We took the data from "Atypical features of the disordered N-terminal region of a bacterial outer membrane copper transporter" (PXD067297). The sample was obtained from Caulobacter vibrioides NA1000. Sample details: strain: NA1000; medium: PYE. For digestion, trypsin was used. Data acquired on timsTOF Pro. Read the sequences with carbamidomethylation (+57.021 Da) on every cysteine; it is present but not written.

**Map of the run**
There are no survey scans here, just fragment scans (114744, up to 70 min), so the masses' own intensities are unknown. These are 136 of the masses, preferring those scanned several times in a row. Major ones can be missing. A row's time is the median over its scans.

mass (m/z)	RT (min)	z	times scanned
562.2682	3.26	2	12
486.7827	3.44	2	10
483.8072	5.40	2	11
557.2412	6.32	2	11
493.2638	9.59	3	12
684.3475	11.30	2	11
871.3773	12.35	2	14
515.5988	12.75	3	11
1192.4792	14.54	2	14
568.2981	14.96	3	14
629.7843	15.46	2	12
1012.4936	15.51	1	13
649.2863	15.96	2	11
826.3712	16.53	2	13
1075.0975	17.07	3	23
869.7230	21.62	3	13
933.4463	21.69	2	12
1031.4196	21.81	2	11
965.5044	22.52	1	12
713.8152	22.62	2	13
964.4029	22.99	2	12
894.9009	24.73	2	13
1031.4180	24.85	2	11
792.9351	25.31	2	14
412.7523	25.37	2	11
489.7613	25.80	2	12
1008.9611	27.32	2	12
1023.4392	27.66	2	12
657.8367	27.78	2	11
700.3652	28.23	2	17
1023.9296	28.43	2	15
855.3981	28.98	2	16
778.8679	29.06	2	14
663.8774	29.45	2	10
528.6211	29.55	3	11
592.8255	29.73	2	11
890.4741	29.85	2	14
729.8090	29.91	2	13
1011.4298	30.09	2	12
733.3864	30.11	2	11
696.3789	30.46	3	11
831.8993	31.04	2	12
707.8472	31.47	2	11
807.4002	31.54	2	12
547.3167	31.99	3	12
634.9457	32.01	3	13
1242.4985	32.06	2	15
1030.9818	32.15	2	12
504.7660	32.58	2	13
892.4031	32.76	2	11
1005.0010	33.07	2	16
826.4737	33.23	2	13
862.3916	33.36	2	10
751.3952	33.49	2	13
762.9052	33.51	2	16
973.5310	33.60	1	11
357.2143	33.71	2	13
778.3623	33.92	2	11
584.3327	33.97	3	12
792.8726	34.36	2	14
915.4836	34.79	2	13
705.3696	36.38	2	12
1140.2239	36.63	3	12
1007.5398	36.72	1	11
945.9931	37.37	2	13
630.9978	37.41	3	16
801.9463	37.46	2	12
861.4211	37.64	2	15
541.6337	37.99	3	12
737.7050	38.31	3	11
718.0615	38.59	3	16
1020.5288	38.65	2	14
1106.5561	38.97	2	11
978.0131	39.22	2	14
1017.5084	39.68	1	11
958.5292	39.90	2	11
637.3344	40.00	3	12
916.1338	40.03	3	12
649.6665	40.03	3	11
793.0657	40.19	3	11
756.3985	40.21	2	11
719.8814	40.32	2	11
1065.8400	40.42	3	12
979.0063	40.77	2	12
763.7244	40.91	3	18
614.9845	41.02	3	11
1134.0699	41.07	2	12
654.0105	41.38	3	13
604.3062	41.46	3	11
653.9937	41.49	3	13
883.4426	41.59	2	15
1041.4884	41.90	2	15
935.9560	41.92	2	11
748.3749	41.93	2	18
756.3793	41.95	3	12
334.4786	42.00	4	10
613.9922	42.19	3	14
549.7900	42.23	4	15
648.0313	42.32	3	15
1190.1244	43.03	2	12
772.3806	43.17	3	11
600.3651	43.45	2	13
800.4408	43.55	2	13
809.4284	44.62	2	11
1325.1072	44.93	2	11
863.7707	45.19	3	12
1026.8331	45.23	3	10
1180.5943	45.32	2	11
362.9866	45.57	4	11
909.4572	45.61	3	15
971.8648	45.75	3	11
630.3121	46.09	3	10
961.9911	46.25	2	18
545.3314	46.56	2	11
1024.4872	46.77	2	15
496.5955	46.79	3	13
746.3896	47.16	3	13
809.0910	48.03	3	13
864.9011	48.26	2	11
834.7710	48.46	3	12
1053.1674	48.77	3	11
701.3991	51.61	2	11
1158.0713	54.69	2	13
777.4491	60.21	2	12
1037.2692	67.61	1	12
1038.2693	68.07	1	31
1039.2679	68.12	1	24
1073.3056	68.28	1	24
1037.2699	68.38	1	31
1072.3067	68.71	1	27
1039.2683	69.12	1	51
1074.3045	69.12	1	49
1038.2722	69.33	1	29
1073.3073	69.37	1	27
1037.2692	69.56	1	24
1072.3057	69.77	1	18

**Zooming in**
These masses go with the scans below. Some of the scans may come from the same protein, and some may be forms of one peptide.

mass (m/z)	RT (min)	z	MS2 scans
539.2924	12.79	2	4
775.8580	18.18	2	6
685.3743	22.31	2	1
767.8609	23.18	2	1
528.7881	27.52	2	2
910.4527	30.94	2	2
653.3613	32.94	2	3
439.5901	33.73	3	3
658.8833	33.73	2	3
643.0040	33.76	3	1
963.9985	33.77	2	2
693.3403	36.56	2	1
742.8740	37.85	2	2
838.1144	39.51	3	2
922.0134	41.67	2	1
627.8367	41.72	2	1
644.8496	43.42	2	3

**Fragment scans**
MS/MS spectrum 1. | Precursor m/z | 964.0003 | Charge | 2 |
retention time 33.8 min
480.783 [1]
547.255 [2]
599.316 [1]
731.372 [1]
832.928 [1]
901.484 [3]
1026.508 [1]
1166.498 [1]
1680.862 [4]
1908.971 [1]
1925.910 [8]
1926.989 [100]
Annotation:
y9	901.484
y17	1680.862
b5	547.255
b7	731.372
b10	1026.508
p	1926.989
ID: FVGENAIGHTPAGSELSIK
How sure: 60%

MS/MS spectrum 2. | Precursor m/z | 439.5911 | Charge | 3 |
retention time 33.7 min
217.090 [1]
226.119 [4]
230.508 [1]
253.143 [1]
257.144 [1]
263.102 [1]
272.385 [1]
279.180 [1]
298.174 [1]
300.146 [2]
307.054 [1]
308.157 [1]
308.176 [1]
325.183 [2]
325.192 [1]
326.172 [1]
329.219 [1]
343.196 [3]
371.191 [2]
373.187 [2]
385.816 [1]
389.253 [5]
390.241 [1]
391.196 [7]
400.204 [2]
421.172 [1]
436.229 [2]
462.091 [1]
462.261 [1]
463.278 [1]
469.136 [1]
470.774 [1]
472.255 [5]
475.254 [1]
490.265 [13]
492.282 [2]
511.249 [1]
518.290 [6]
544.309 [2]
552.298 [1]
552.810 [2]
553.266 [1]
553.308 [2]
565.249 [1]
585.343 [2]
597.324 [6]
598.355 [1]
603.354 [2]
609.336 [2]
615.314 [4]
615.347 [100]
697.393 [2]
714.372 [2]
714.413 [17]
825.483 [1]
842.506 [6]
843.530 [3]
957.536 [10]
Annotation:
y3	389.253
y4	518.290
y5	615.347
y5(2+)	308.176
y6	714.413
y7	842.506
y8	957.536
y9(2+)	552.810
y10(2+)	609.336
b4	475.254
b5	603.354
y5-H2O	597.324
y6-NH3	697.393
y7-NH3	825.483
b5-H2O	585.343
b6-NH3(2+)	343.196
FD internal	263.102
VPE internal	326.172
FDK internal	391.196
FDKV internal	490.265
y9(2+) iso1	553.308
ID: VIFDKVPETLR
How sure: 99%

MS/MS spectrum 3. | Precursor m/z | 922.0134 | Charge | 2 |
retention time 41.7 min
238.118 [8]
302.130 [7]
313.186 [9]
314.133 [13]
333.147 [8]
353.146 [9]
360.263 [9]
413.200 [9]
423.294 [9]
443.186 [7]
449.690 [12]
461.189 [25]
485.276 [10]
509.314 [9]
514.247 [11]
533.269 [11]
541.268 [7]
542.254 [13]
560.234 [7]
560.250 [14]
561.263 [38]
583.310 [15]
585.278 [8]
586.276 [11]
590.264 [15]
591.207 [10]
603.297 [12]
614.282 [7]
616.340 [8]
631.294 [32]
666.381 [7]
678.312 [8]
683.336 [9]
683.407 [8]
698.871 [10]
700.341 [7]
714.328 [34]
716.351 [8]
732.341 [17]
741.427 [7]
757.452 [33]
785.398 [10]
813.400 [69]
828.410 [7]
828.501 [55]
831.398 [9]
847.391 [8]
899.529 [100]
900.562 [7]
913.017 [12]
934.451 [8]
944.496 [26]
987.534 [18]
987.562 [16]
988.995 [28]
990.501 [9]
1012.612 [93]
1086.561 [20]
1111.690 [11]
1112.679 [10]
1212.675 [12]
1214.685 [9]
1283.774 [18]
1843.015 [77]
Annotation:
y7	757.452
y8	828.501
y9	899.529
y10	1012.612
y11	1111.690
y13	1283.774
b4	461.189
b5	560.250
b6	631.294
b7	732.341
b8	831.398
b9	944.496
b11	1086.561
y14-NH3(2+)	683.407
b3-H2O	314.133
b5-H2O	542.254
b7-H2O	714.328
b8-H2O	813.400
a6	603.297
p-H2O(2+)	913.017
p	1843.015
ID: ETTEVATVLAANQGVVLK
How sure: 90%

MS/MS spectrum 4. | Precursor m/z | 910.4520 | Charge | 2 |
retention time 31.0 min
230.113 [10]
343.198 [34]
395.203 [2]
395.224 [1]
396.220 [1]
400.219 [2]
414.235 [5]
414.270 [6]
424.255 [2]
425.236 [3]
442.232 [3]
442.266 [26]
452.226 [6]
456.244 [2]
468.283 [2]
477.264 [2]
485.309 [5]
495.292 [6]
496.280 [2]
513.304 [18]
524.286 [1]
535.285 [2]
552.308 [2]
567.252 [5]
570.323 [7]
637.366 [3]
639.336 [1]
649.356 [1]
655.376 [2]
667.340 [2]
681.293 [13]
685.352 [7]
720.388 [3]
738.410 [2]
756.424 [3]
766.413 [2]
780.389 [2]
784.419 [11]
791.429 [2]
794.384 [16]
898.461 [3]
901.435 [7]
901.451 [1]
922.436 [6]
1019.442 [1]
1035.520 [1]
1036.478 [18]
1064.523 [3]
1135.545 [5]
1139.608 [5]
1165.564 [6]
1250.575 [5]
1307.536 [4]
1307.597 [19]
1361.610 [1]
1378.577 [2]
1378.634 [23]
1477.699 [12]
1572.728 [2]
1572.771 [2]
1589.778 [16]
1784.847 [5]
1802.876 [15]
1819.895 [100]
Annotation:
y3	395.203
y4	452.226
y5	567.252
y6	681.293
y7	794.384
y8	922.436
y9	1036.478
y10	1135.545
y11	1250.575
y12	1307.597
y13	1378.634
y14	1477.699
b2	230.113
b3	343.198
b4	442.266
b5	513.304
b6	570.323
b7	685.352
b8	784.419
b9	898.461
b11	1139.608
y9-NH3	1019.442
y13-NH3	1361.610
y15-H2O	1572.771
b4-H2O	424.255
b4-NH3	425.236
b5-H2O	495.292
b5-NH3	496.280
b6-H2O	552.308
b7-H2O	667.340
b8-H2O	766.413
a4	414.270
a5	485.309
a8	756.424
p-H2O(2+)	901.451
p	1819.895
ID: TQLVAGDVNQLNDGGYR
How sure: 99%

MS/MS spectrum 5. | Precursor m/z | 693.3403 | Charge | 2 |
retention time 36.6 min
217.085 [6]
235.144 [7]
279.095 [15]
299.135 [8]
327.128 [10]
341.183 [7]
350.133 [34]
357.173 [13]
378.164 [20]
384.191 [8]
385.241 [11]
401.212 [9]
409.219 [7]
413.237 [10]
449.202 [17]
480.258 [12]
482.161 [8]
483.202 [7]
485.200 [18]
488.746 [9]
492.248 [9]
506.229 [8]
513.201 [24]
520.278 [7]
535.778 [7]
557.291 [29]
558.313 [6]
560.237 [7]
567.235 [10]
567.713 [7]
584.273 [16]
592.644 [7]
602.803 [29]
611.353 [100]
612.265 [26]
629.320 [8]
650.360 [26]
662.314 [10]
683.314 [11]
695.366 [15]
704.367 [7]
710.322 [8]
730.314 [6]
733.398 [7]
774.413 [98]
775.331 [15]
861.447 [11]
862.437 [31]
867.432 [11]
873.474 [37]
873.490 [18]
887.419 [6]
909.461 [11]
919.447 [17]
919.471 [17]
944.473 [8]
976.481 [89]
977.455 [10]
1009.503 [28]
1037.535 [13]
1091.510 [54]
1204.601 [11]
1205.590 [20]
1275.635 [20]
Annotation:
y3	401.212
y5	611.353
y6	774.413
y7	873.490
b3	350.133
b4	513.201
b5	612.265
b6	775.331
y3-NH3	384.191
a4	485.200
a5	584.273
ID: ADYYVYPLPER
How sure: 99%

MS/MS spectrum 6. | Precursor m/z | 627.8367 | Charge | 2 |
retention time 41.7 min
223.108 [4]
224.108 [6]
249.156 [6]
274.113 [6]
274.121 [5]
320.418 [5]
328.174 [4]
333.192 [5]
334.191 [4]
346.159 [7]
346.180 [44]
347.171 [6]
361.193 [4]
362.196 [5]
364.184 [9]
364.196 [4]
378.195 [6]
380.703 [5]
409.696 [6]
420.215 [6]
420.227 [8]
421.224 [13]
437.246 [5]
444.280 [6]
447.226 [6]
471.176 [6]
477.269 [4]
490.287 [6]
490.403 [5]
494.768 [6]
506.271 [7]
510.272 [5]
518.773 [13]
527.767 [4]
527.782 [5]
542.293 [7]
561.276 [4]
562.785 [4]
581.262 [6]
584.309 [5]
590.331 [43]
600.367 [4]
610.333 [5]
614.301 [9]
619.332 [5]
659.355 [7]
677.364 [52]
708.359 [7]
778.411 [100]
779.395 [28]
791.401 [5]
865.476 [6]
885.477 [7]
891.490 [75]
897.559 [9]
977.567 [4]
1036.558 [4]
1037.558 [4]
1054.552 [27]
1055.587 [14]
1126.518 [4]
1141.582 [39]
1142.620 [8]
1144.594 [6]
Annotation:
y2	333.192
y3	420.227
y5	590.331
y6	677.364
y7	778.411
y8	891.490
y9	1054.552
y9(2+)	527.782
y10	1141.582
b3	364.184
b4	477.269
y6-H2O	659.355
y7-H2O(2+)	380.703
y8-H2O(2+)	437.246
y9-H2O	1036.558
y9-H2O(2+)	518.773
y10-NH3(2+)	562.785
b3-H2O	346.180
p-NH3(2+)	619.332
SW internal	274.121
y9-H2O iso1	1037.558
ID: LSYLTSGLSWK
How sure: 99%

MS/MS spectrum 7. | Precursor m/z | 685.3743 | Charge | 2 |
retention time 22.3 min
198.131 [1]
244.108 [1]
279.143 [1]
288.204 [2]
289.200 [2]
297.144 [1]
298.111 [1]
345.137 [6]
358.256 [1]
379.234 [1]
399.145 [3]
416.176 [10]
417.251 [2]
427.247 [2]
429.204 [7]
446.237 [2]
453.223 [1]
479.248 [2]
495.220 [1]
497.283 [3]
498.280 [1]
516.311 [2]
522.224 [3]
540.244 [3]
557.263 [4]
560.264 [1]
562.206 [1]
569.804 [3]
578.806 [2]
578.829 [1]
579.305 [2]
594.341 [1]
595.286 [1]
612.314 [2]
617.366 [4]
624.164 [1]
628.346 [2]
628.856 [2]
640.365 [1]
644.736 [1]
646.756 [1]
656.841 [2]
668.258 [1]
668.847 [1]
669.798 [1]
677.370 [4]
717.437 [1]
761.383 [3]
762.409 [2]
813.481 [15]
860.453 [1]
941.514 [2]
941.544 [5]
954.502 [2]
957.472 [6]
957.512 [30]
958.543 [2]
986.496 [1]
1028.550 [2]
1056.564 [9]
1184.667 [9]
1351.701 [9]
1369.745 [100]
Annotation:
y2	288.204
y3	417.251
y4	516.311
y5	617.366
y7	813.481
y8	941.544
y9	1056.564
y10	1184.667
y11(2+)	628.346
b4	429.204
b5	557.263
b5-NH3	540.244
p	1369.745
ID: NAKDQPVTVELR
How sure: 99%

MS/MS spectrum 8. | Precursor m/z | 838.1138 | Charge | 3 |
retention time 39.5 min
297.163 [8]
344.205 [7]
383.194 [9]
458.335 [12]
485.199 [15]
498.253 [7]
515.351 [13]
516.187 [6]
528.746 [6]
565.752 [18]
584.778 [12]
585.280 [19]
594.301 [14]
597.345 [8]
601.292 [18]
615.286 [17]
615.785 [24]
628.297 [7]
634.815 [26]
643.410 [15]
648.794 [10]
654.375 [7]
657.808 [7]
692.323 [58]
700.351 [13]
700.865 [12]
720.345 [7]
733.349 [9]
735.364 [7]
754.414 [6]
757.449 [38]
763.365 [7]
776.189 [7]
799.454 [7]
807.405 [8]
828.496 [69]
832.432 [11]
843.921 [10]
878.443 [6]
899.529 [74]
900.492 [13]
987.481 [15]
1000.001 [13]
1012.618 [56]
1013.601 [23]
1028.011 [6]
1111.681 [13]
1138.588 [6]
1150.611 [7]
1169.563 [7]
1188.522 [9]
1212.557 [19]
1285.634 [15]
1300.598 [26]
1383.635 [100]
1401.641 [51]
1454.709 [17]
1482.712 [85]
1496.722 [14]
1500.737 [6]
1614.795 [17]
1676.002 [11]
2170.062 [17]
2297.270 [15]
Compared with scan 3, this peptide measures about 669.31 Da heavier. The peaks in common include scan 3's y7, y8, y9, y10 and y11. Shifted by that mass: that scan's b6 to 1300.598 (b13 here), b7 to 1401.641 (b14 here), b8 to 1500.737 (b15 here).
Annotation:
y4	458.335
y5	515.351
y6	643.410
y7	757.449
y8	828.496
y9	899.529
y10	1012.618
y11	1111.681
y23	2297.270
b5	485.199
b11(2+)	565.752
b12(2+)	615.286
b13	1300.598
b14	1401.641
b15	1500.737
b16(2+)	807.405
b18(2+)	878.443
b21(2+)	1028.011
b12-NH3	1212.557
b14-H2O	1383.635
b14-H2O(2+)	692.323
b15-H2O	1482.712
p-NH3(3+)	832.432
b12(2+) iso1	615.785
ID: TNPGDGKETTEVATVLAANQGVVLK
How sure: 99%

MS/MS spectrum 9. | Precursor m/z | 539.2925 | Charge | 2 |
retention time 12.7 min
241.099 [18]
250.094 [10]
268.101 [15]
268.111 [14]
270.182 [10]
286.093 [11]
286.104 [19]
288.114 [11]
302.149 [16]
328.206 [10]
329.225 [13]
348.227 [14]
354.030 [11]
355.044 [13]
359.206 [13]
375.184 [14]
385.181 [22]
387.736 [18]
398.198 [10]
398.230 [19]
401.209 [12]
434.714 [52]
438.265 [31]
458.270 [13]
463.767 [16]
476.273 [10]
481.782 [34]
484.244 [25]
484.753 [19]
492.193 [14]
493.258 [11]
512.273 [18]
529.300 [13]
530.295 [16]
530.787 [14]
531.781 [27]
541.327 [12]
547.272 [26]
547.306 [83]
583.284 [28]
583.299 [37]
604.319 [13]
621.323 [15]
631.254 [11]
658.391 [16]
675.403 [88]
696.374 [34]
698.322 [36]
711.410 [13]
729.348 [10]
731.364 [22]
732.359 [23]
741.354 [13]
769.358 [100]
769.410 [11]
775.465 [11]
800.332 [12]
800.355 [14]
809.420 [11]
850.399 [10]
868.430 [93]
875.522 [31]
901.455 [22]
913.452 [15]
Annotation:
y4	476.273
y5	547.306
y6	675.403
y7(2+)	387.736
y8	875.522
y8(2+)	438.265
y9(2+)	481.782
b7	731.364
y3-H2O	329.225
y4-H2O	458.270
y5-H2O	529.300
b3-H2O	286.104
b9-H2O	913.452
p-H2O(2+)	530.295
p-NH3(2+)	530.787
ID: DSTVKAESLK
How sure: 99%

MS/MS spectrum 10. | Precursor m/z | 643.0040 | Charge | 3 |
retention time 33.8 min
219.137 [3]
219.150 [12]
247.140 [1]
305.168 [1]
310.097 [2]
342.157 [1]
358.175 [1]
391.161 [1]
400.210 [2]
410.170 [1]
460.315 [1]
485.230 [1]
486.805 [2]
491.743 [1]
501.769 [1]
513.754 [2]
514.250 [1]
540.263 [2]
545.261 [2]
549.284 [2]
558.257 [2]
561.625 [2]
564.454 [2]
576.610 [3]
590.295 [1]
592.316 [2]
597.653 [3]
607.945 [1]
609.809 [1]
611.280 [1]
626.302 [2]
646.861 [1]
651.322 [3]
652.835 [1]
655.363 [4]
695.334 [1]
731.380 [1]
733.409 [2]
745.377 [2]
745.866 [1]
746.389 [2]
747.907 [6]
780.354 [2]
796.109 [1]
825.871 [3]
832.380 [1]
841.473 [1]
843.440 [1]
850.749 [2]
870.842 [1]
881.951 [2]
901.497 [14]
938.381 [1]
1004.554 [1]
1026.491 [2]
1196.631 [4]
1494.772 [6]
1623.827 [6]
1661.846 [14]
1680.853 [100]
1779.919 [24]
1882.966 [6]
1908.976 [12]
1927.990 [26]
Annotation:
y4	460.315
y7	733.409
y9	901.497
y10(2+)	501.769
y12	1196.631
y13(2+)	655.363
y15	1494.772
y15(2+)	747.907
y16	1623.827
y17	1680.853
y18	1779.919
b2	247.140
b7	731.380
b10	1026.491
b10(2+)	513.754
b13(2+)	626.302
y12-NH3(2+)	590.295
b18-H2O(2+)	881.951
a2	219.150
ID: FVGENAIGHTPAGSELSIK
How sure: 99%

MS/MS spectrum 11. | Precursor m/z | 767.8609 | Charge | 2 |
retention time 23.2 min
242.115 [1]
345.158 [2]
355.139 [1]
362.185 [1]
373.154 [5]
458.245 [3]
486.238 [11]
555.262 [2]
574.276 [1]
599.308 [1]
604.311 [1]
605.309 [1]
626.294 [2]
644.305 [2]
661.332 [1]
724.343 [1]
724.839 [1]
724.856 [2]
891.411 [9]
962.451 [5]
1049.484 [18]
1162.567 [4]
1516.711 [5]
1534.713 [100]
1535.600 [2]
Annotation:
y6	604.311
y9	891.411
y10	962.451
y11	1049.484
y12	1162.567
y15(2+)	724.343
b3	242.115
b4	373.154
b5	486.238
b7	644.305
b4-H2O	355.139
b6-H2O	555.262
b7-H2O	626.294
a4	345.158
a5	458.245
p	1534.713
y15(2+) iso1	724.839
ID: SPGMISAGTESGVGER
How sure: 90%

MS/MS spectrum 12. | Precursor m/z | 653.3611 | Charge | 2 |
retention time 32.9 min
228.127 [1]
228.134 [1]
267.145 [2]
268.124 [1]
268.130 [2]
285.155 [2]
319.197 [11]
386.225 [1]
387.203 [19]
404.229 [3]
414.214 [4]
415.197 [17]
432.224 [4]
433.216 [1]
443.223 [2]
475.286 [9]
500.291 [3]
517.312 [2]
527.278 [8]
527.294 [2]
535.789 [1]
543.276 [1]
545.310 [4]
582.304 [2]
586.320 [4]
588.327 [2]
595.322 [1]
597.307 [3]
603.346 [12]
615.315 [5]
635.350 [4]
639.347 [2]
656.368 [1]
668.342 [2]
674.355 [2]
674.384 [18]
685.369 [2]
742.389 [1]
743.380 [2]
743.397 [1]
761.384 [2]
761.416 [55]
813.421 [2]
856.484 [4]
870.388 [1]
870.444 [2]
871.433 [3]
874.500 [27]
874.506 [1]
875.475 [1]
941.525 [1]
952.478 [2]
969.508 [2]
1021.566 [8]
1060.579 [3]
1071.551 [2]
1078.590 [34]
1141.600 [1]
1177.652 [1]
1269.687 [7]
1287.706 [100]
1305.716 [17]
Annotation:
y3	319.197
y5	475.286
y6	603.346
y7	674.384
y8	761.416
y9	874.500
y10	1021.566
y11	1078.590
y12	1177.652
b2	228.134
b3	285.155
b4	432.224
b5	545.310
y6-NH3	586.320
y7-H2O	656.368
y8-H2O	743.397
y9-H2O	856.484
y11-H2O	1060.579
b3-H2O	267.145
b3-NH3	268.130
b4-H2O	414.214
b4-NH3	415.197
b5-H2O	527.294
b6-NH3	615.315
b7-H2O	685.369
b8-H2O	813.421
b9-H2O	870.444
b9-NH3	871.433
b10-H2O	969.508
b11-NH3	1071.551
b12-H2O	1141.600
a4	404.229
a5	517.312
p	1305.716
ID: QVGFLSAQGVTAK
How sure: 99%

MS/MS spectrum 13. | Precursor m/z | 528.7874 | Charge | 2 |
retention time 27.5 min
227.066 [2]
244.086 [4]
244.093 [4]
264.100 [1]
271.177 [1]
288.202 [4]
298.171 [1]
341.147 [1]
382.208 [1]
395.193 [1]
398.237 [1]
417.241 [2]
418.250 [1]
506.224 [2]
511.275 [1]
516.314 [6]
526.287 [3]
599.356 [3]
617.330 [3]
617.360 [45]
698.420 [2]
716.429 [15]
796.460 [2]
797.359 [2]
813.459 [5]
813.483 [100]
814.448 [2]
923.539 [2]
Against scan 7, the neutral mass is about 313.17 Da lighter. The peaks in common include scan 7's y2, y3, y4, y5 and y7. Moved by the same mass: scan 7's b5 to 244.093 (b2 here).
Annotation:
y2	288.202
y3	417.241
y4	516.314
y5	617.360
y6	716.429
y7	813.483
b2	244.093
b3	341.147
y2-NH3	271.177
y5-H2O	599.356
y6-H2O	698.420
y7-NH3	796.460
y7-H2O(2+)	398.237
y8-H2O	923.539
b2-NH3	227.066
PVTVE internal	526.287
ID: DQPVTVELR
How sure: 99%

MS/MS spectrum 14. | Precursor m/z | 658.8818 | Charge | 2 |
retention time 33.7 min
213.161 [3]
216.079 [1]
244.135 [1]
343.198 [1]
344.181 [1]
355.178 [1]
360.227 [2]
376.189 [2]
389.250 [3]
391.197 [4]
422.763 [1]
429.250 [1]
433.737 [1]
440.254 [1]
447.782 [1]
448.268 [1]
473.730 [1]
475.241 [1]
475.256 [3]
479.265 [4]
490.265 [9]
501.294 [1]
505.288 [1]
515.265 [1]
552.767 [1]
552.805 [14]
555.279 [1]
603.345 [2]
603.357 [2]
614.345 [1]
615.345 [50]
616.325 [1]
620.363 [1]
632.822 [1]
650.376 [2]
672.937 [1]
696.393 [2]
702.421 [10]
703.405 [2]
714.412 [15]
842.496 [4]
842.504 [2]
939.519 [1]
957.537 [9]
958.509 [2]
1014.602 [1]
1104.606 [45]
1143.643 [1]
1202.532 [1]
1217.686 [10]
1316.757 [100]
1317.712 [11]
Same neutral mass as scan 2, at another charge and at about the same time. The peaks in common include that scan's b4, b5, y3, y5, y6, y7, y8 and y9(2+).
Annotation:
y3	389.250
y5	615.345
y6	714.412
y7	842.504
y8	957.537
y8(2+)	479.265
y9	1104.606
y9(2+)	552.805
y10	1217.686
b2	213.161
b3	360.227
b4	475.256
b5	603.345
b6	702.421
y6-H2O	696.393
y8-H2O	939.519
b6-NH3(2+)	343.198
p-NH3(2+)	650.376
p	1316.757
ETL internal	344.181
IFD internal	376.189
FDK internal	391.197
FDKV internal	490.265
ID: VIFDKVPETLR
How sure: 99%

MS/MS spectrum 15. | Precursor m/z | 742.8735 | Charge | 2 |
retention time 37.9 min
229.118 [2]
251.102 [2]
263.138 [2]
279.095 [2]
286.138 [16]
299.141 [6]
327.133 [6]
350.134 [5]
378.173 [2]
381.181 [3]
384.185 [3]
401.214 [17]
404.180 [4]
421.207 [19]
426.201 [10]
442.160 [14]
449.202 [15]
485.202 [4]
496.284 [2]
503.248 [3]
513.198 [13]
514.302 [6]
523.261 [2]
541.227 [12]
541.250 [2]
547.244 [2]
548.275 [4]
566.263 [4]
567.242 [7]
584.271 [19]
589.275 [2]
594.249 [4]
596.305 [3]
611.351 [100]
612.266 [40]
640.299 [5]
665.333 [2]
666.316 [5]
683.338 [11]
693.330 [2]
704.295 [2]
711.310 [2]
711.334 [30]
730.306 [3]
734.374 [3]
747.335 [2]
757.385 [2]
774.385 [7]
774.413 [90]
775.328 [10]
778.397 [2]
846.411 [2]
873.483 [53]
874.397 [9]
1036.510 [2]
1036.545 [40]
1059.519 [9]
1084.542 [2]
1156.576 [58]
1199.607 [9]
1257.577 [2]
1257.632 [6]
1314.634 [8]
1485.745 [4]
Relative to scan 5, this peptide measures about 99.07 Da heavier. The peaks in common include that scan's y3, y5, y6 and y7. Moved by the same mass: that scan's b3 to 449.202 (b4 here), b4 to 612.266 (b5 here), b5 to 711.334 (b6 here), b6 to 874.397 (b7 here).
Annotation:
y3	401.214
y4	514.302
y5	611.351
y6	774.413
y7	873.483
y8	1036.545
y9	1199.607
y10	1314.634
b3	286.138
b4	449.202
b5	612.266
b6	711.334
b7	874.397
b9	1084.542
y3-NH3	384.185
y4-H2O	496.284
y6-NH3	757.385
b5-H2O	594.249
a4	421.207
a5	584.271
a6	683.338
DY-CO internal	251.102
YV internal	263.138
DY internal	279.095
YY-CO internal	299.141
YY internal	327.133
ADY internal	350.134
YYV internal	426.201
DYY internal	442.160
ADYY internal	513.198
DYYV internal	541.227
ID: VADYYVYPLPER
How sure: 99%

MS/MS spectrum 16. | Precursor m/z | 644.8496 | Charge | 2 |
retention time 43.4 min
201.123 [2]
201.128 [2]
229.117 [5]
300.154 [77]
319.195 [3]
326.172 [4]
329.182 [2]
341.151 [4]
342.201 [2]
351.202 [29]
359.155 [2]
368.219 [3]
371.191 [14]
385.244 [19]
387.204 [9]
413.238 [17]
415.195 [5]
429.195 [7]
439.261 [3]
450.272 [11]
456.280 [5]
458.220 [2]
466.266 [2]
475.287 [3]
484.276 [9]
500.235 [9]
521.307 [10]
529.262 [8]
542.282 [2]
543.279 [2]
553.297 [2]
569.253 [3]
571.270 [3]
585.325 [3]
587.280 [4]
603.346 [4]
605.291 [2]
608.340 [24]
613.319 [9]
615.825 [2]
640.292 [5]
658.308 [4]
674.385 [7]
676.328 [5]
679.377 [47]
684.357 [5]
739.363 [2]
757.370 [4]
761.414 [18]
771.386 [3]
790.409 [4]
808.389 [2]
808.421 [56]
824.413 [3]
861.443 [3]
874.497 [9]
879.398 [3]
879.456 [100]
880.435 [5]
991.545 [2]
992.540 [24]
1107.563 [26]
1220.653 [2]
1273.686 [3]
Compared with scan 12, the neutral mass is about 17.02 Da lighter. Recurring here: that scan's y3, y5, y6, y7, y8 and y9. Shifted by that mass: that scan's b4 to 415.195.
Annotation:
y3	319.195
y5	475.287
y6	603.346
y7	674.385
y8	761.414
y9	874.497
b4	415.195
y2-NH3	201.123
y7-NH3(2+)	329.182
a4	387.204
ID: (pyro)-QVGFLSAQGVTAK
How sure: 90%

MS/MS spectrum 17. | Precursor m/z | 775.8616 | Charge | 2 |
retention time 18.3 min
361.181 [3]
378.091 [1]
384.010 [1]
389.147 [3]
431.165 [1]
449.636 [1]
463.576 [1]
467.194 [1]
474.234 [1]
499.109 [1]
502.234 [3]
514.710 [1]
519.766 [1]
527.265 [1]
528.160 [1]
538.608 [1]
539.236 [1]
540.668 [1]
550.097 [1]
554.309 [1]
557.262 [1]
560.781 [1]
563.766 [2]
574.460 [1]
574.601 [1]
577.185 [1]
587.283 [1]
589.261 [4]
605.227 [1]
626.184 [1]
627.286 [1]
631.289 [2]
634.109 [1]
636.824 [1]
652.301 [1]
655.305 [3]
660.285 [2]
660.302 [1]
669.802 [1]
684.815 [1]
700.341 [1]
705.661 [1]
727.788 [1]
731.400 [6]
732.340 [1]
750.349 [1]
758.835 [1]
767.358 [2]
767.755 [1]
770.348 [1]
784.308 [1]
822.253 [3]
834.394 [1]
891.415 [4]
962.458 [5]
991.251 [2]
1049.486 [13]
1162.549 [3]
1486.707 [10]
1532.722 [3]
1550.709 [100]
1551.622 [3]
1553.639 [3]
Compared with scan 11, the neutral mass is about 16.00 Da heavier. The peaks in common include scan 11's y9, y10, y11 and y12. Shifted by that mass, divided by the ion's charge: scan 11's b4 to 389.147, b5 to 502.234, b7 to 660.302, y15(2+) to 732.340.
Annotation:
y3	361.181
y8	834.394
y9	891.415
y10	962.458
y11	1049.486
y12	1162.549
y13(2+)	655.305
y15(2+)	732.340
b4	389.147
b5	502.234
b6	589.261
b7	660.302
y6-NH3	587.283
y15-CH4SO(2+)	700.341
a5	474.234
p-NH3(2+)	767.358
p	1550.709
ID: SPGM(ox)ISAGTESGVGER
How sure: 99%

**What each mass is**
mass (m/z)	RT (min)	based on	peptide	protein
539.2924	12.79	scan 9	DSTVKAESLK	DUF4139 domain-containing protein (A0A0H3C8L8)
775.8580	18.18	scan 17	SPGM(ox)ISAGTESGVGER	DUF4139 domain-containing protein (A0A0H3C8L8)
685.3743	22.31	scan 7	NAKDQPVTVELR	DUF4139 domain-containing protein (A0A0H3C8L8)
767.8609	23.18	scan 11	SPGMISAGTESGVGER	DUF4139 domain-containing protein (A0A0H3C8L8)
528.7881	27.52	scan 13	DQPVTVELR	DUF4139 domain-containing protein (A0A0H3C8L8)
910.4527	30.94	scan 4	TQLVAGDVNQLNDGGYR	DUF4139 domain-containing protein (A0A0H3C8L8)
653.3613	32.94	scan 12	QVGFLSAQGVTAK	DUF4139 domain-containing protein (A0A0H3C8L8)
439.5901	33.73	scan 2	VIFDKVPETLR	DUF4139 domain-containing protein (A0A0H3C8L8)
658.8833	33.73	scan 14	VIFDKVPETLR	DUF4139 domain-containing protein (A0A0H3C8L8)
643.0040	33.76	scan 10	FVGENAIGHTPAGSELSIK	DUF4139 domain-containing protein (A0A0H3C8L8)
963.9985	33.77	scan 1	FVGENAIGHTPAGSELSIK (uncertain)	DUF4139 domain-containing protein (A0A0H3C8L8), if the peptide is right
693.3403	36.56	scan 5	ADYYVYPLPER	DUF4139 domain-containing protein (A0A0H3C8L8)
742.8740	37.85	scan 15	VADYYVYPLPER	DUF4139 domain-containing protein (A0A0H3C8L8)
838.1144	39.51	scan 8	TNPGDGKETTEVATVLAANQGVVLK	DUF4139 domain-containing protein (A0A0H3C8L8)
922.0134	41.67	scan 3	ETTEVATVLAANQGVVLK	DUF4139 domain-containing protein (A0A0H3C8L8)
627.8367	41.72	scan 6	LSYLTSGLSWK	DUF4139 domain-containing protein (A0A0H3C8L8)
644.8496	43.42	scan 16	(pyro)-QVGFLSAQGVTAK	DUF4139 domain-containing protein (A0A0H3C8L8)

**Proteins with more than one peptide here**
- Scans 2, 3, 4, 5, 6, 7, 8, 9, 10, 11, 12, 13, 14, 15, 16 and 17: 13 peptides of DUF4139 domain-containing protein (CCNA_01090, A0A0H3C8L8). These scans cover residues 105-129, 146-156, 177-187, 222-238, 242-269, 279-291, 346-364, 398-409 and 416-425 of its 456 residues. Scan 1 may belong here too.